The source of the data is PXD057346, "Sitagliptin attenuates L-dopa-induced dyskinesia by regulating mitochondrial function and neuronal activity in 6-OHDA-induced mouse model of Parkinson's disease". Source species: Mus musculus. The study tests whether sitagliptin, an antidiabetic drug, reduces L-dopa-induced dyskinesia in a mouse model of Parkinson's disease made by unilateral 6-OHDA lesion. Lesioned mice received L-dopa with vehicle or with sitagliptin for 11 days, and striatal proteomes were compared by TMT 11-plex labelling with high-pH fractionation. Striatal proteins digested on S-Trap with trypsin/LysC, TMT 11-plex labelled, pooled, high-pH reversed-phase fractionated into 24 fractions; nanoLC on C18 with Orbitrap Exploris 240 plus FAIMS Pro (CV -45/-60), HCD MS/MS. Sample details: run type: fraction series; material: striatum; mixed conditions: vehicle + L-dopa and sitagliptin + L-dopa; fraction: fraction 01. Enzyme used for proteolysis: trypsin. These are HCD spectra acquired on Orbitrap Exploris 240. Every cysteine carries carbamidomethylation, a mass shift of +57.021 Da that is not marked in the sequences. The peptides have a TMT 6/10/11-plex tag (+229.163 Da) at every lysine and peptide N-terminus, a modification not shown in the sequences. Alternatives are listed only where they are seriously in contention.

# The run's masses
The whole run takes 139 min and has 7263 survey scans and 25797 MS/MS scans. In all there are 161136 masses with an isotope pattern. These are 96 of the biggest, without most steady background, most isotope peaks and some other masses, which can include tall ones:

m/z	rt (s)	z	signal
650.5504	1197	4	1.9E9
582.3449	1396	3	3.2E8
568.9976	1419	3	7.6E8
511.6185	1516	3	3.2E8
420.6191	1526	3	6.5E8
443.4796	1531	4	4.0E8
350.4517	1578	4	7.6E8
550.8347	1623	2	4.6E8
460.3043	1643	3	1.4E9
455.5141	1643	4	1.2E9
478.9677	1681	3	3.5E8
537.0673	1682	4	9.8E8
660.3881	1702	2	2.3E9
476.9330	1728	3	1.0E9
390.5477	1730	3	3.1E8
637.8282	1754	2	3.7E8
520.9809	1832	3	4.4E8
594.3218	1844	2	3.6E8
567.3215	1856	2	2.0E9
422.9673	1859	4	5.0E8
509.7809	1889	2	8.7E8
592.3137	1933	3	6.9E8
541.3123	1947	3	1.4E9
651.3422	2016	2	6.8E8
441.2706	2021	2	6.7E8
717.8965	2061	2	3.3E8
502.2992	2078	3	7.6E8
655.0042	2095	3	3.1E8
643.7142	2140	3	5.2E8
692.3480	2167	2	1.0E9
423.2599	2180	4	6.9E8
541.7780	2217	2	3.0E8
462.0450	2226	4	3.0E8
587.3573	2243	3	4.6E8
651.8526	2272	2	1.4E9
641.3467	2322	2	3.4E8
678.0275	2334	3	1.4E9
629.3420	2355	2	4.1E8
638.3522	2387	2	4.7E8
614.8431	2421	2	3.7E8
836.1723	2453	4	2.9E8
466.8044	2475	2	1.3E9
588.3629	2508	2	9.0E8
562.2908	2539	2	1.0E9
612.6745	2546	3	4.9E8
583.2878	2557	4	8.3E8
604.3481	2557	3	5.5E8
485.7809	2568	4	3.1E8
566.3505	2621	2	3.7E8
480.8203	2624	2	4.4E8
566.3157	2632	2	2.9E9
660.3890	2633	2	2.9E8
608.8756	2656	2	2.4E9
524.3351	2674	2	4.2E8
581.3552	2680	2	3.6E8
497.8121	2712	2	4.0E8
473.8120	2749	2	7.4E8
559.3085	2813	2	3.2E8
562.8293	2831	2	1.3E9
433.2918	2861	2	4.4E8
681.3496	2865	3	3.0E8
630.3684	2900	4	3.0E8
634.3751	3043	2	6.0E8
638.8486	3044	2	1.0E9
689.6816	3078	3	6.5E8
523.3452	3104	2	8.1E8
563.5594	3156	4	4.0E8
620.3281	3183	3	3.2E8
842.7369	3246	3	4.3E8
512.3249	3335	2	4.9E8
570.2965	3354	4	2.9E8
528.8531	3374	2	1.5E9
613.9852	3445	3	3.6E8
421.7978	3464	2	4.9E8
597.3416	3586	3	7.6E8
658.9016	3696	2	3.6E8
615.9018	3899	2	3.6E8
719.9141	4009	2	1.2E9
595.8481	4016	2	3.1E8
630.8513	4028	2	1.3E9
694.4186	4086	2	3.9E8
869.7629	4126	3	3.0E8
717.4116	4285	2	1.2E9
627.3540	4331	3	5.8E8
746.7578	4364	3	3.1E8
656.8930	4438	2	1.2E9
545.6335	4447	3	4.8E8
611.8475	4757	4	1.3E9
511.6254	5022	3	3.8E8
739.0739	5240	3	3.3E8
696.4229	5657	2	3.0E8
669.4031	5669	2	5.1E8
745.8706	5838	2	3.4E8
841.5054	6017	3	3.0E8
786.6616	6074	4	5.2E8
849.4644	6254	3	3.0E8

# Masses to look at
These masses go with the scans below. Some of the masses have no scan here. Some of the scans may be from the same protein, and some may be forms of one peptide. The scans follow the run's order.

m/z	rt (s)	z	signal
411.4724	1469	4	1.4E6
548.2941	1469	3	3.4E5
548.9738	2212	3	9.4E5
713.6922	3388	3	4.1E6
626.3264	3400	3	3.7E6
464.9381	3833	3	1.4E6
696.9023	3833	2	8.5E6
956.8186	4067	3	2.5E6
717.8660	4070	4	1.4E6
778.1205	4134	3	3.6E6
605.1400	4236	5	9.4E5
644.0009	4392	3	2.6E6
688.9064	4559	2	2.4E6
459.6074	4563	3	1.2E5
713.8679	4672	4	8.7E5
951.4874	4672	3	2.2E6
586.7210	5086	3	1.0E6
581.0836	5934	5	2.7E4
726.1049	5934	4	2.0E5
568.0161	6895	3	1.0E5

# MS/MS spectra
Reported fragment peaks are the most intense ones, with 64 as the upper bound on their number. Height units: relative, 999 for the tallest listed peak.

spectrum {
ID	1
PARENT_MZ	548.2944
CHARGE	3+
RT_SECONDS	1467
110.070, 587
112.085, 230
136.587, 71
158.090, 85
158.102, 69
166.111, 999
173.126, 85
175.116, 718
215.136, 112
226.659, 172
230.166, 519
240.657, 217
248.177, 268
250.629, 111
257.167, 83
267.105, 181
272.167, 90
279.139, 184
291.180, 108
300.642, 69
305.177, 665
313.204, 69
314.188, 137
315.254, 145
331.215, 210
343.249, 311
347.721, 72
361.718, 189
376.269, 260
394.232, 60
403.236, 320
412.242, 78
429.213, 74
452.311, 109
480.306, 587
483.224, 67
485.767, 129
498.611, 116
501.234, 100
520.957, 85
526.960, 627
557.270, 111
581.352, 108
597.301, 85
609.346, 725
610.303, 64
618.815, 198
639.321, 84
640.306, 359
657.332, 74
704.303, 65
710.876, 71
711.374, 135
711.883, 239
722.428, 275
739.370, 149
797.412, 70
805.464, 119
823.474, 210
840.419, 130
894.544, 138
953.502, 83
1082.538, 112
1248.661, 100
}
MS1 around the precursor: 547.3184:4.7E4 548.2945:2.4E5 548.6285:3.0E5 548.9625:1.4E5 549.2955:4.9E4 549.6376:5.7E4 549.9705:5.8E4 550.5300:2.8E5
Leading candidate: LHELTVM[Oxidation]QDRR [99%]
Ions assigned:
* 175.116 = y1
* 331.215 = y2
* 166.111 = y2^2+
* 343.249 = b1
* 480.306 = b2
* 240.657 = b2^2+
* 609.346 = b3
* 305.177 = b3^2+
* 722.428 = b4
* 361.718 = b4^2+
* 823.474 = b5
* 412.242 = b5^2+
* 158.090 = y1-NH3
* 313.204 = y2-H2O
* 314.188 = y2-NH3
* 429.213 = y3-NH3
* 557.270 = y4-NH3
* 279.139 = y4-NH3^2+
* 657.332 = y5-CH4SO
* 704.303 = y5-NH3
* 805.464 = b5-H2O
* 403.236 = b5-H2O^2+
* 1248.661 = b9-CH4SO
* 315.254 = a1
* 452.311 = a2
* 581.352 = a3
* 526.960 = precursor-CH4SO^3+
* 215.136 = int LT
* 267.105 = int HE
* 110.070 = imm(H)
* 112.085 = imm(R-NH3)
* 230.166 = cleaved tag

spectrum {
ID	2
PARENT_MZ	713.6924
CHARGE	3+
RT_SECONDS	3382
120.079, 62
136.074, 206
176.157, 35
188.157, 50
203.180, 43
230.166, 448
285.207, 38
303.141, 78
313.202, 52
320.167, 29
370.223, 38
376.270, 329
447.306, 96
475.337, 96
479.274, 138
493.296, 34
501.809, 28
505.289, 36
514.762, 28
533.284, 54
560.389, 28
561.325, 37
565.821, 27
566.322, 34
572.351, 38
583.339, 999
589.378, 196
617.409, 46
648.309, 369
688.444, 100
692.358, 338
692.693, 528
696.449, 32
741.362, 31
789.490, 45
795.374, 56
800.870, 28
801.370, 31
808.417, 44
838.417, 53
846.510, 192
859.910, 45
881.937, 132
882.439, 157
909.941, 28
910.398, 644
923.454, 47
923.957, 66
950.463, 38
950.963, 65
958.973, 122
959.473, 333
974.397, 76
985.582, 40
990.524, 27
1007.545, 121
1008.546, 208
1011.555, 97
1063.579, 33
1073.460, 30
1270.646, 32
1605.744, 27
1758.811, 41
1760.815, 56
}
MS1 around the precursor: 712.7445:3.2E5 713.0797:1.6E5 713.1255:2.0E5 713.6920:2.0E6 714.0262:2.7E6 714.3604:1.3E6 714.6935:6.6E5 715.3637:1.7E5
Leading candidate: M[Oxidation]GYDFDYRGTVNVK [99%]
Ions assigned:
* 376.270 = y1
* 475.337 = y2
* 589.378 = y3
* 688.444 = y4
* 789.490 = y5
* 846.510 = y6
* 501.809 = y7^2+
* 583.339 = y8^2+
* 881.937 = y13^2+
* 974.397 = b6
* 572.351 = y3-NH3
* 985.582 = y7-NH3
* 493.296 = y7-NH3^2+
* 370.223 = b2-CH4SO
* 533.284 = b3-CH4SO
* 648.309 = b4-CH4SO
* 795.374 = b5-CH4SO
* 910.398 = b6-CH4SO
* 1073.460 = b7-CH4SO
* 692.358 = precursor-CH4SO^3+
* 120.079 = imm(F)
* 136.074 = imm(Y)
* 230.166 = cleaved tag
* 692.693 = precursor-CH4SO^3+ M+1
* 882.439 = y13^2+ M+1

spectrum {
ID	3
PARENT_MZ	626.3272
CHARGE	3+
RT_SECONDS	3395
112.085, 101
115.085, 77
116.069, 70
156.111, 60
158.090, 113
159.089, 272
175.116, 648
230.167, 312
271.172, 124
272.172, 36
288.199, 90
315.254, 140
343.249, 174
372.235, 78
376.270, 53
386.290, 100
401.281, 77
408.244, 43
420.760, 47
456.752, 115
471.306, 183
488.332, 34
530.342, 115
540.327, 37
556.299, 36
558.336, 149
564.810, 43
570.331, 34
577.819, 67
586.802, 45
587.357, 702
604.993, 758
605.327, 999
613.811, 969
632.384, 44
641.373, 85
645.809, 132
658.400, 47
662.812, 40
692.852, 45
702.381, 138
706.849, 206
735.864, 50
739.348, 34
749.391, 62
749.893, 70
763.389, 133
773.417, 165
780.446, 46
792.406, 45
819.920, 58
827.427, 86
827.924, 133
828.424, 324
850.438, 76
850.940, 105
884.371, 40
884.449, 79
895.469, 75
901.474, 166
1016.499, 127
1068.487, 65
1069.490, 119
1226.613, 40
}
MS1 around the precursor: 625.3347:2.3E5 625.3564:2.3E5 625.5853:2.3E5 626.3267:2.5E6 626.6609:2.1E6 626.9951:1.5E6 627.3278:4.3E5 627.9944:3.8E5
Leading candidate: IQSM[Oxidation]RDQADWLLR [99%]
Ions assigned:
* 175.116 = y1
* 288.199 = y2
* 401.281 = y3
* 587.357 = y4
* 702.381 = y5
* 773.417 = y6
* 901.474 = y7
* 1016.499 = y8
* 586.802 = y9^2+
* 343.249 = b1
* 471.306 = b2
* 558.336 = b3
* 645.809 = b9^2+
* 158.090 = y1-NH3
* 271.172 = y2-NH3
* 570.331 = y4-NH3
* 884.449 = y7-NH3
* 540.327 = b3-H2O
* 641.373 = b4-CH4SO
* 1226.613 = b9-CH4SO
* 315.254 = a1
* 530.342 = a3
* 604.993 = precursor-CH4SO^3+
* 112.085 = imm(R-NH3)
* 159.089 = imm(W)
* 230.167 = cleaved tag
* 605.327 = precursor-CH4SO^3+ M+1

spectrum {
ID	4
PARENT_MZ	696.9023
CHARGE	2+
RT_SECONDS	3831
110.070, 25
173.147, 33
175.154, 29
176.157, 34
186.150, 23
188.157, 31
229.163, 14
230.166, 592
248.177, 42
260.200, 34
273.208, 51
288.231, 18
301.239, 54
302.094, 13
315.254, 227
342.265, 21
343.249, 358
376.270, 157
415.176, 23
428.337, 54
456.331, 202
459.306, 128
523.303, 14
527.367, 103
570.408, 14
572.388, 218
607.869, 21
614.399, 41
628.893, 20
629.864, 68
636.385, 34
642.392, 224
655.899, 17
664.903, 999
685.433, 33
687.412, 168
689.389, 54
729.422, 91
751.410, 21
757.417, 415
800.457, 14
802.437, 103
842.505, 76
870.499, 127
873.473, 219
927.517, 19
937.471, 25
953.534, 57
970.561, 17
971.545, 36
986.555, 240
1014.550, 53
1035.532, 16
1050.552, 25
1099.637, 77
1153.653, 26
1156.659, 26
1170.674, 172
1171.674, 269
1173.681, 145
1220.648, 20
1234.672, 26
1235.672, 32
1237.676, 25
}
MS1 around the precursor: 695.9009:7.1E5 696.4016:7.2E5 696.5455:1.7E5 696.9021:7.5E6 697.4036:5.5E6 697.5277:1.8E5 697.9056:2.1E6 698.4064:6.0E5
Leading candidate: IIADDLM[Oxidation]K [99%]
Ions assigned:
* 376.270 = y1
* 523.303 = y2
* 636.385 = y3
* 751.410 = y4
* 937.471 = y6
* 1050.552 = y7
* 343.249 = b1
* 456.331 = b2
* 527.367 = b3
* 642.392 = b4
* 757.417 = b5
* 870.499 = b6
* 459.306 = y2-CH4SO
* 572.388 = y3-CH4SO
* 687.412 = y4-CH4SO
* 802.437 = y5-CH4SO
* 873.473 = y6-CH4SO
* 986.555 = y7-CH4SO
* 953.534 = b7-CH4SO
* 315.254 = a1
* 428.337 = a2
* 614.399 = a4
* 729.422 = a5
* 842.505 = a6
* 664.903 = precursor-CH4SO^2+
* 302.094 = int ADD
* 415.176 = int IADD
* 230.166 = cleaved tag

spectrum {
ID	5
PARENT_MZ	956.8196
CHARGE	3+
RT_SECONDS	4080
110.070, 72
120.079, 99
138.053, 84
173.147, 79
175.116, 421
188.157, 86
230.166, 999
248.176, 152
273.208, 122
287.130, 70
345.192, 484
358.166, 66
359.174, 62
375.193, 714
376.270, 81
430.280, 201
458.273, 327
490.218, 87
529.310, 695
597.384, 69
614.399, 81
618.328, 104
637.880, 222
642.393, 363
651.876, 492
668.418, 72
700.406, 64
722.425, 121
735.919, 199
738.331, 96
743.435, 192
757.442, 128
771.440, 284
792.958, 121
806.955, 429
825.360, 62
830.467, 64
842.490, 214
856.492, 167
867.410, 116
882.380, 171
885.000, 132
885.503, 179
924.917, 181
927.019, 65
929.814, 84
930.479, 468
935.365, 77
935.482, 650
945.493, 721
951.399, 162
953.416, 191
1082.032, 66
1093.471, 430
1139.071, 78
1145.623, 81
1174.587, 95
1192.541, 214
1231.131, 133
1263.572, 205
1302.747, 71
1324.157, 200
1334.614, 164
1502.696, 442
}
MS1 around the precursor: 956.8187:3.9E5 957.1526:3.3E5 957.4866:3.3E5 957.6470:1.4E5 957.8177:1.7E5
Leading candidate: DIAITSDKPAAAVGM[Oxidation]AGSFTDAER [99%]
Ions assigned:
* 175.116 = y1
* 375.193 = y3
* 490.218 = y4
* 738.331 = y6
* 825.360 = y7
* 882.380 = y8
* 953.416 = y9
* 345.192 = b1
* 458.273 = b2
* 529.310 = b3
* 642.393 = b4
* 743.435 = b5
* 830.467 = b6
* 945.493 = b7
* 1302.747 = b8
* 651.876 = b8^2+
* 700.406 = b9^2+
* 735.919 = b10^2+
* 771.440 = b11^2+
* 806.955 = b12^2+
* 856.492 = b13^2+
* 885.000 = b14^2+
* 287.130 = y2-NH3
* 358.166 = y3-NH3
* 1093.471 = y11-CH4SO
* 1192.541 = y12-CH4SO
* 1263.572 = y13-CH4SO
* 1334.614 = y14-CH4SO
* 1502.696 = y16-CH4SO
* 430.280 = a2
* 614.399 = a4
* 935.482 = precursor-CH4SO^3+
* 597.384 = int KPAA
* 120.079 = imm(F)
* 230.166 = cleaved tag
* 885.503 = b14^2+ M+1

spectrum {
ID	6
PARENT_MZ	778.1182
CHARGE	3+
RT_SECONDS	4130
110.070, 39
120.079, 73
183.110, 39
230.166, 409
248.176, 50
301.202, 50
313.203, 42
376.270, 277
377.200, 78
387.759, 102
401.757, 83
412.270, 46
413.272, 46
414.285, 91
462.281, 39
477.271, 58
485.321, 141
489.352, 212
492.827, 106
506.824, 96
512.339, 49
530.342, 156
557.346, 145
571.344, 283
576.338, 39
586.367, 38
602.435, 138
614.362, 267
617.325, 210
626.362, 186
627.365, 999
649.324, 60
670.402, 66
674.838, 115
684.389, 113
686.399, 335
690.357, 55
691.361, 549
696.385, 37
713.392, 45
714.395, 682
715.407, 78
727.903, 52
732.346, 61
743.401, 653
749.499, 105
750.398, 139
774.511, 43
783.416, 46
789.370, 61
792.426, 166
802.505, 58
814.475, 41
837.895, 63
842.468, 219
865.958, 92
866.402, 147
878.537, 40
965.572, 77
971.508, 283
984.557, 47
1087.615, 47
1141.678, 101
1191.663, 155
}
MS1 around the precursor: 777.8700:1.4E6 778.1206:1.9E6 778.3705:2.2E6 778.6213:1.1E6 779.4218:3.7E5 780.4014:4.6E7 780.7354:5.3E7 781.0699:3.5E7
Leading candidate: TNKPLEPESEFIIK [99%]
Ions assigned:
* 376.270 = y1
* 489.352 = y2
* 602.435 = y3
* 749.499 = y4
* 878.537 = y5
* 965.572 = y6
* 1191.663 = y8
* 802.505 = b3
* 401.757 = b3^2+
* 506.824 = b5^2+
* 1141.678 = b6
* 571.344 = b6^2+
* 684.389 = b8^2+
* 727.903 = b9^2+
* 792.426 = b10^2+
* 865.958 = b11^2+
* 783.416 = b10-H2O^2+
* 774.511 = a3
* 120.079 = imm(F)
* 230.166 = cleaved tag

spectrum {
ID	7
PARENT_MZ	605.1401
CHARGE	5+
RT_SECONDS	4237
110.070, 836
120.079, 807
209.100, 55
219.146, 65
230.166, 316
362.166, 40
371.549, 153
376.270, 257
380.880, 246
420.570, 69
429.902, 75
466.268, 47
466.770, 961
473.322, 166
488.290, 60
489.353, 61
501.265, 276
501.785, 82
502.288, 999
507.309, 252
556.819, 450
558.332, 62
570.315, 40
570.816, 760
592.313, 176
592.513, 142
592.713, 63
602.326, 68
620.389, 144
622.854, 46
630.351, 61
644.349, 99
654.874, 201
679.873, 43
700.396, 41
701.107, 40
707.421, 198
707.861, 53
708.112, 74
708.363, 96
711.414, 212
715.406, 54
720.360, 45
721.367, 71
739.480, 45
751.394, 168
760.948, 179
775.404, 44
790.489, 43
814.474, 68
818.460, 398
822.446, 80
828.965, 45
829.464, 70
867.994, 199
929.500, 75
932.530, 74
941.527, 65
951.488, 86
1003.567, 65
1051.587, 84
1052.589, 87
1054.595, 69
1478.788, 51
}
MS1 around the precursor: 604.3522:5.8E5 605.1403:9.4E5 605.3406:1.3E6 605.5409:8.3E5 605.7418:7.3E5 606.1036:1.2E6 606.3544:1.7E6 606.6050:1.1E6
Leading candidate: EKTDAHFVDVIKEDSLMK [99%]
Ions assigned:
* 376.270 = y1
* 507.309 = y2
* 620.389 = y3
* 707.421 = y4
* 822.446 = y5
* 951.488 = y6
* 654.874 = y7^2+
* 711.414 = y8^2+
* 760.948 = y9^2+
* 818.460 = y10^2+
* 867.994 = y11^2+
* 941.527 = y12^2+
* 932.530 = b4
* 466.770 = b4^2+
* 1003.567 = b5
* 502.288 = b5^2+
* 570.816 = b6^2+
* 380.880 = b6^3+
* 644.349 = b7^2+
* 429.902 = b7^3+
* 751.394 = b9^2+
* 501.265 = b9^3+
* 209.100 = int AH
* 362.166 = int FVD
* 602.326 = int KED
* 715.406 = int IKED
* 110.070 = imm(H)
* 120.079 = imm(F)
* 230.166 = cleaved tag

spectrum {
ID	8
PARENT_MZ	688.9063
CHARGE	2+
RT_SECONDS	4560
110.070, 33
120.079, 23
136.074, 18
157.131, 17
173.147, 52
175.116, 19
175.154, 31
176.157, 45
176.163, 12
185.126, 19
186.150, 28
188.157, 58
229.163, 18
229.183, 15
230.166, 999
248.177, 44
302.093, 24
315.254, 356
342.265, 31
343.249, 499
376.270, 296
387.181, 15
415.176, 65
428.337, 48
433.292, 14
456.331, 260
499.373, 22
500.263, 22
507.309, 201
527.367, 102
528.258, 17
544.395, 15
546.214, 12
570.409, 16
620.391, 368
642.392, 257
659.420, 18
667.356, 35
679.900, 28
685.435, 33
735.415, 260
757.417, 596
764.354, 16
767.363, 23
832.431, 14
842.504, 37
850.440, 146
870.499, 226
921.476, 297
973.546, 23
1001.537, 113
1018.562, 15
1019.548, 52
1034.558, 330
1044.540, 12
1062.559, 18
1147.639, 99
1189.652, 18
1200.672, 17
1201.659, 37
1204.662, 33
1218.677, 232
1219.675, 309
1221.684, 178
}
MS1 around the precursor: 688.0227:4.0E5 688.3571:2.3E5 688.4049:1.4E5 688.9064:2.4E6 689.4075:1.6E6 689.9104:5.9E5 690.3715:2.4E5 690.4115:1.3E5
Relative to scan 4, the neutral mass is about 15.99 Da lighter. Shared peaks include that scan's b1, b2, b3, b4, b5, b6 and y1. Moved by the same mass: that scan's y2 to 507.309, y3 to 620.391, y4 to 735.415, y6 to 921.476, y7 to 1034.558.
Leading candidate: IIADDLMK [99%]
Ions assigned:
* 376.270 = y1
* 507.309 = y2
* 620.391 = y3
* 735.415 = y4
* 850.440 = y5
* 921.476 = y6
* 1034.558 = y7
* 343.249 = b1
* 456.331 = b2
* 527.367 = b3
* 642.392 = b4
* 757.417 = b5
* 870.499 = b6
* 1001.537 = b7
* 832.431 = y5-H2O
* 315.254 = a1
* 428.337 = a2
* 499.373 = a3
* 842.504 = a6
* 973.546 = a7
* 679.900 = precursor-H2O^2+
* 157.131 = int IA-CO
* 185.126 = int IA
* 302.093 = int ADD
* 415.176 = int IADD
* 230.166 = cleaved tag

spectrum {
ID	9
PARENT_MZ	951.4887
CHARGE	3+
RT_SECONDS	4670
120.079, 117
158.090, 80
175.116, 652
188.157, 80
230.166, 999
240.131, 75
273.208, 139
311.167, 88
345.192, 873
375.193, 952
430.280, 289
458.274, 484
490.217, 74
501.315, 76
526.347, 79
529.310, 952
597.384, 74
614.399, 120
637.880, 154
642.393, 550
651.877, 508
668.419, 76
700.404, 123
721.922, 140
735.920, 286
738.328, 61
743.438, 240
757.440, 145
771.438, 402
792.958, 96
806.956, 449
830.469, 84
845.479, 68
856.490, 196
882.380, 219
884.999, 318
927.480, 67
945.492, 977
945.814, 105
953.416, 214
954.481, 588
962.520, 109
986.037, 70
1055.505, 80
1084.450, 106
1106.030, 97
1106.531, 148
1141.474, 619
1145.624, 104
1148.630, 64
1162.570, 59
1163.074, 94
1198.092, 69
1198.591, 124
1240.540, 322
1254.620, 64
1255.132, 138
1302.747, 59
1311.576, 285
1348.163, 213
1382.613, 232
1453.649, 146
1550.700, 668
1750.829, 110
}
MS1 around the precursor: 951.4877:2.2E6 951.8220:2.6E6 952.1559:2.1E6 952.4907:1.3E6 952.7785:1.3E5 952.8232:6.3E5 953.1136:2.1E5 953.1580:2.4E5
Against scan 5, this peptide measures about 15.99 Da lighter. Recurring here: scan 5's b13^2+, b14^2+, y1, y3, y4, y6, y8 and y9.
Leading candidate: DIAITSDKPAAAVGMAGSFTDAER [99%]
Ions assigned:
* 175.116 = y1
* 375.193 = y3
* 490.217 = y4
* 738.328 = y6
* 882.380 = y8
* 953.416 = y9
* 1084.450 = y10
* 1141.474 = y11
* 1240.540 = y12
* 1311.576 = y13
* 1382.613 = y14
* 1453.649 = y15
* 1550.700 = y16
* 954.481 = y17^2+
* 1055.505 = y19^2+
* 1106.030 = y20^2+
* 1162.570 = y21^2+
* 1198.092 = y22^2+
* 1254.620 = y23^2+
* 345.192 = b1
* 458.274 = b2
* 529.310 = b3
* 642.393 = b4
* 743.438 = b5
* 830.469 = b6
* 945.492 = b7
* 1302.747 = b8
* 651.877 = b8^2+
* 700.404 = b9^2+
* 735.920 = b10^2+
* 771.438 = b11^2+
* 806.956 = b12^2+
* 856.490 = b13^2+
* 884.999 = b14^2+
* 986.037 = b16^2+
* 158.090 = y1-NH3
* 927.480 = b7-H2O
* 430.280 = a2
* 501.315 = a3
* 614.399 = a4
* 945.814 = precursor-NH3^3+
* 240.131 = int PAA
* 311.167 = int PAAA
* 526.347 = int KPA
* 597.384 = int KPAA
* 120.079 = imm(F)
* 230.166 = cleaved tag
* 1106.531 = y20^2+ M+1
* 1163.074 = y21^2+ M+1
* 1198.591 = y22^2+ M+1
* 1255.132 = y23^2+ M+1

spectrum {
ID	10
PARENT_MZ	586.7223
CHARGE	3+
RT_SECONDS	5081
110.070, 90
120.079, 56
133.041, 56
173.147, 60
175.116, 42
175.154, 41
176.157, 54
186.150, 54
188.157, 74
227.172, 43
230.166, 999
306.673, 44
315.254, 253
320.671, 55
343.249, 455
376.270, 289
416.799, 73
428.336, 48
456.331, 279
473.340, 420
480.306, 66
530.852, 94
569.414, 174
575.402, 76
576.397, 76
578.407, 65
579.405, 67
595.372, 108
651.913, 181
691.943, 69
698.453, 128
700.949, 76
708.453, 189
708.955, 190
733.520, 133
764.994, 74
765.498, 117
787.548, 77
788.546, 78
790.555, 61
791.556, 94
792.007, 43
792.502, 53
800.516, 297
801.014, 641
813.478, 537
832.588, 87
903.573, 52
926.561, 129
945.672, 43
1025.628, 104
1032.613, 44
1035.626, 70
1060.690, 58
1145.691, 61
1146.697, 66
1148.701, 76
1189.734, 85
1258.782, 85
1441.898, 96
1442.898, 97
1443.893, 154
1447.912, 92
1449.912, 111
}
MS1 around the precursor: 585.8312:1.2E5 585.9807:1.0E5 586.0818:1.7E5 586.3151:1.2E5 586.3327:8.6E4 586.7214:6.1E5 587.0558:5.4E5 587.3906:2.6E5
Leading candidate: LLLEDLVKK [99%]
Ions assigned:
* 376.270 = y1
* 733.520 = y2
* 832.588 = y3
* 416.799 = y3^2+
* 945.672 = y4
* 473.340 = y4^2+
* 1060.690 = y5
* 530.852 = y5^2+
* 1189.734 = y6
* 595.372 = y6^2+
* 651.913 = y7^2+
* 708.453 = y8^2+
* 343.249 = b1
* 456.331 = b2
* 569.414 = b3
* 698.453 = b4
* 813.478 = b5
* 926.561 = b6
* 1025.628 = b7
* 691.943 = b8^2+
* 315.254 = a1
* 428.336 = a2
* 227.172 = int LL
* 230.166 = cleaved tag
* 708.955 = y8^2+ M+1

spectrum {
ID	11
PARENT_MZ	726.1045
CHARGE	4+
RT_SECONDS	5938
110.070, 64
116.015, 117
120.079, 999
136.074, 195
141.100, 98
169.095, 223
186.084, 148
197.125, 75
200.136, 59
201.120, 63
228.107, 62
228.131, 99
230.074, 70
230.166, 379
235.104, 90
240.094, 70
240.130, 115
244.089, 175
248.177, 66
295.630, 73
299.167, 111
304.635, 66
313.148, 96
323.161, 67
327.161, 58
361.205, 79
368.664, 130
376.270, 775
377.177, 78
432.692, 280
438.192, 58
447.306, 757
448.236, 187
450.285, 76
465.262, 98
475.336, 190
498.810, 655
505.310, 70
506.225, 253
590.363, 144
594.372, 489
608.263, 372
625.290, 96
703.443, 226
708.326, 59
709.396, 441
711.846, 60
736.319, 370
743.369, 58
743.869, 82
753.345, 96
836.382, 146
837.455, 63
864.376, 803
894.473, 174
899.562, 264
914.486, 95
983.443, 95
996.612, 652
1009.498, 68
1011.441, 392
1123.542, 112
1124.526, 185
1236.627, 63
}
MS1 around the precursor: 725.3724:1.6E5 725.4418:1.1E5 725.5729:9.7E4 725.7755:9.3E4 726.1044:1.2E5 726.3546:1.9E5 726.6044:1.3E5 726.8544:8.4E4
Leading candidate: MSCQQFIANLDQLNDGQDFAK [99%]
Ions assigned:
* 376.270 = y1
* 447.306 = y2
* 594.372 = y3
* 709.396 = y4
* 837.455 = y5
* 894.473 = y6
* 1009.498 = y7
* 1123.542 = y8
* 1236.627 = y9
* 361.205 = b1
* 448.236 = b2
* 608.263 = b3
* 736.319 = b4
* 864.376 = b5
* 1011.441 = b6
* 1124.526 = b7
* 708.326 = a4
* 836.382 = a5
* 983.443 = a6
* 186.084 = int AN
* 200.136 = int NL-CO
* 228.131 = int NL
* 230.074 = int ND
* 244.089 = int DQ
* 299.167 = int IAN
* 120.079 = imm(F)
* 230.166 = cleaved tag

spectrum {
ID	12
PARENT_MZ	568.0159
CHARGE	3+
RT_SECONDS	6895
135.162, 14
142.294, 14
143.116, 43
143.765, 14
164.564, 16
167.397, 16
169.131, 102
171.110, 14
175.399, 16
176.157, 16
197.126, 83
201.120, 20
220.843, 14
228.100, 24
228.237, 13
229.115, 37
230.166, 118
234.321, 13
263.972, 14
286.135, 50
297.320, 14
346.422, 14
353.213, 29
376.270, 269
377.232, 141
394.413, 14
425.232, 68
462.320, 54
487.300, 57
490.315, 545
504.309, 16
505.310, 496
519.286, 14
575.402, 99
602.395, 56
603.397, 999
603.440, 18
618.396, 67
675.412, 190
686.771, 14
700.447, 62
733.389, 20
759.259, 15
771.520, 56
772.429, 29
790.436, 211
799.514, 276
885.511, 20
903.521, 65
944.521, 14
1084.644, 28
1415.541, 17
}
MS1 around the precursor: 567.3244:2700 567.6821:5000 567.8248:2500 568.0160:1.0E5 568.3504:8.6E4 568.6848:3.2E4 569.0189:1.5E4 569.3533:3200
Leading candidate: FLIPVLN[Deamidated]GLEK [99%]
Ions assigned:
* 376.270 = y1
* 505.310 = y2
* 618.396 = y3
* 675.412 = y4
* 790.436 = y5
* 903.521 = y6
* 377.232 = b1
* 490.315 = b2
* 603.397 = b3
* 700.447 = b4
* 799.514 = b5
* 1084.644 = b8
* 487.300 = y2-H2O
* 772.429 = y5-H2O
* 885.511 = y6-H2O
* 462.320 = a2
* 575.402 = a3
* 771.520 = a5
* 143.116 = int GL-CO
* 169.131 = int PV-CO
* 171.110 = int GL
* 197.126 = int PV
* 201.120 = int LN[Deamidated]-CO
* 229.115 = int LN[Deamidated]
* 286.135 = int LN[Deamidated]G
* 425.232 = int PVLN[Deamidated]
* 230.166 = cleaved tag

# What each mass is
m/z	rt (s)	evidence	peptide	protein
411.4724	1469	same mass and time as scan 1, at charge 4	LHELTVM[Oxidation]QDRR	Kif5b
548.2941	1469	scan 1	LHELTVM[Oxidation]QDRR	Kif5b
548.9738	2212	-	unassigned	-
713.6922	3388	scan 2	M[Oxidation]GYDFDYRGTVNVK	Adcy9
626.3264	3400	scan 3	IQSM[Oxidation]RDQADWLLR	Adcy9
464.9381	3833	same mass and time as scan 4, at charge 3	IIADDLM[Oxidation]K	Adcy9
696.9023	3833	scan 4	IIADDLM[Oxidation]K	Adcy9
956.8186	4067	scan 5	DIAITSDKPAAAVGM[Oxidation]AGSFTDAER	Kif5b
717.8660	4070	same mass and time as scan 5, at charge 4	DIAITSDKPAAAVGM[Oxidation]AGSFTDAER	Kif5b
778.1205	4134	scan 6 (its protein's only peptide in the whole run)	TNKPLEPESEFIIK	Cdh18 (rests on one peptide)
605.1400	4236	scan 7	EKTDAHFVDVIKEDSLMK	Adcy9
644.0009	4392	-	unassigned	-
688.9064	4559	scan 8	IIADDLMK	Adcy9
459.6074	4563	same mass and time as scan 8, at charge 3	IIADDLMK	Adcy9
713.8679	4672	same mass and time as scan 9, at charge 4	DIAITSDKPAAAVGMAGSFTDAER	Kif5b
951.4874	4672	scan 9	DIAITSDKPAAAVGMAGSFTDAER	Kif5b
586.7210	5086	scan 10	LLLEDLVKK	Acaca
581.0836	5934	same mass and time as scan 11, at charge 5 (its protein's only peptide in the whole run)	MSCQQFIANLDQLNDGQDFAK	Psd2 (rests on one peptide)
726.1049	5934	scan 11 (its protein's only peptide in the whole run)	MSCQQFIANLDQLNDGQDFAK	Psd2 (rests on one peptide)
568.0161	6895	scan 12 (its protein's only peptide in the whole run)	FLIPVLN[Deamidated]GLEK	Sympk (rests on one peptide)

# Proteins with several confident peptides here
- Scans 1, 5 and 9: 2 peptides of Kinesin-1 heavy chain (Kif5b, Q61768). These scans cover residues 395-418 and 765-775 of its 963 residues.
- Scans 2, 3, 4, 7 and 8: 4 peptides of Adenylate cyclase type 9 (Adcy9, P51830). These scans cover residues 341-348, 722-739, 1021-1033 and 1219-1232 of its 1353 residues.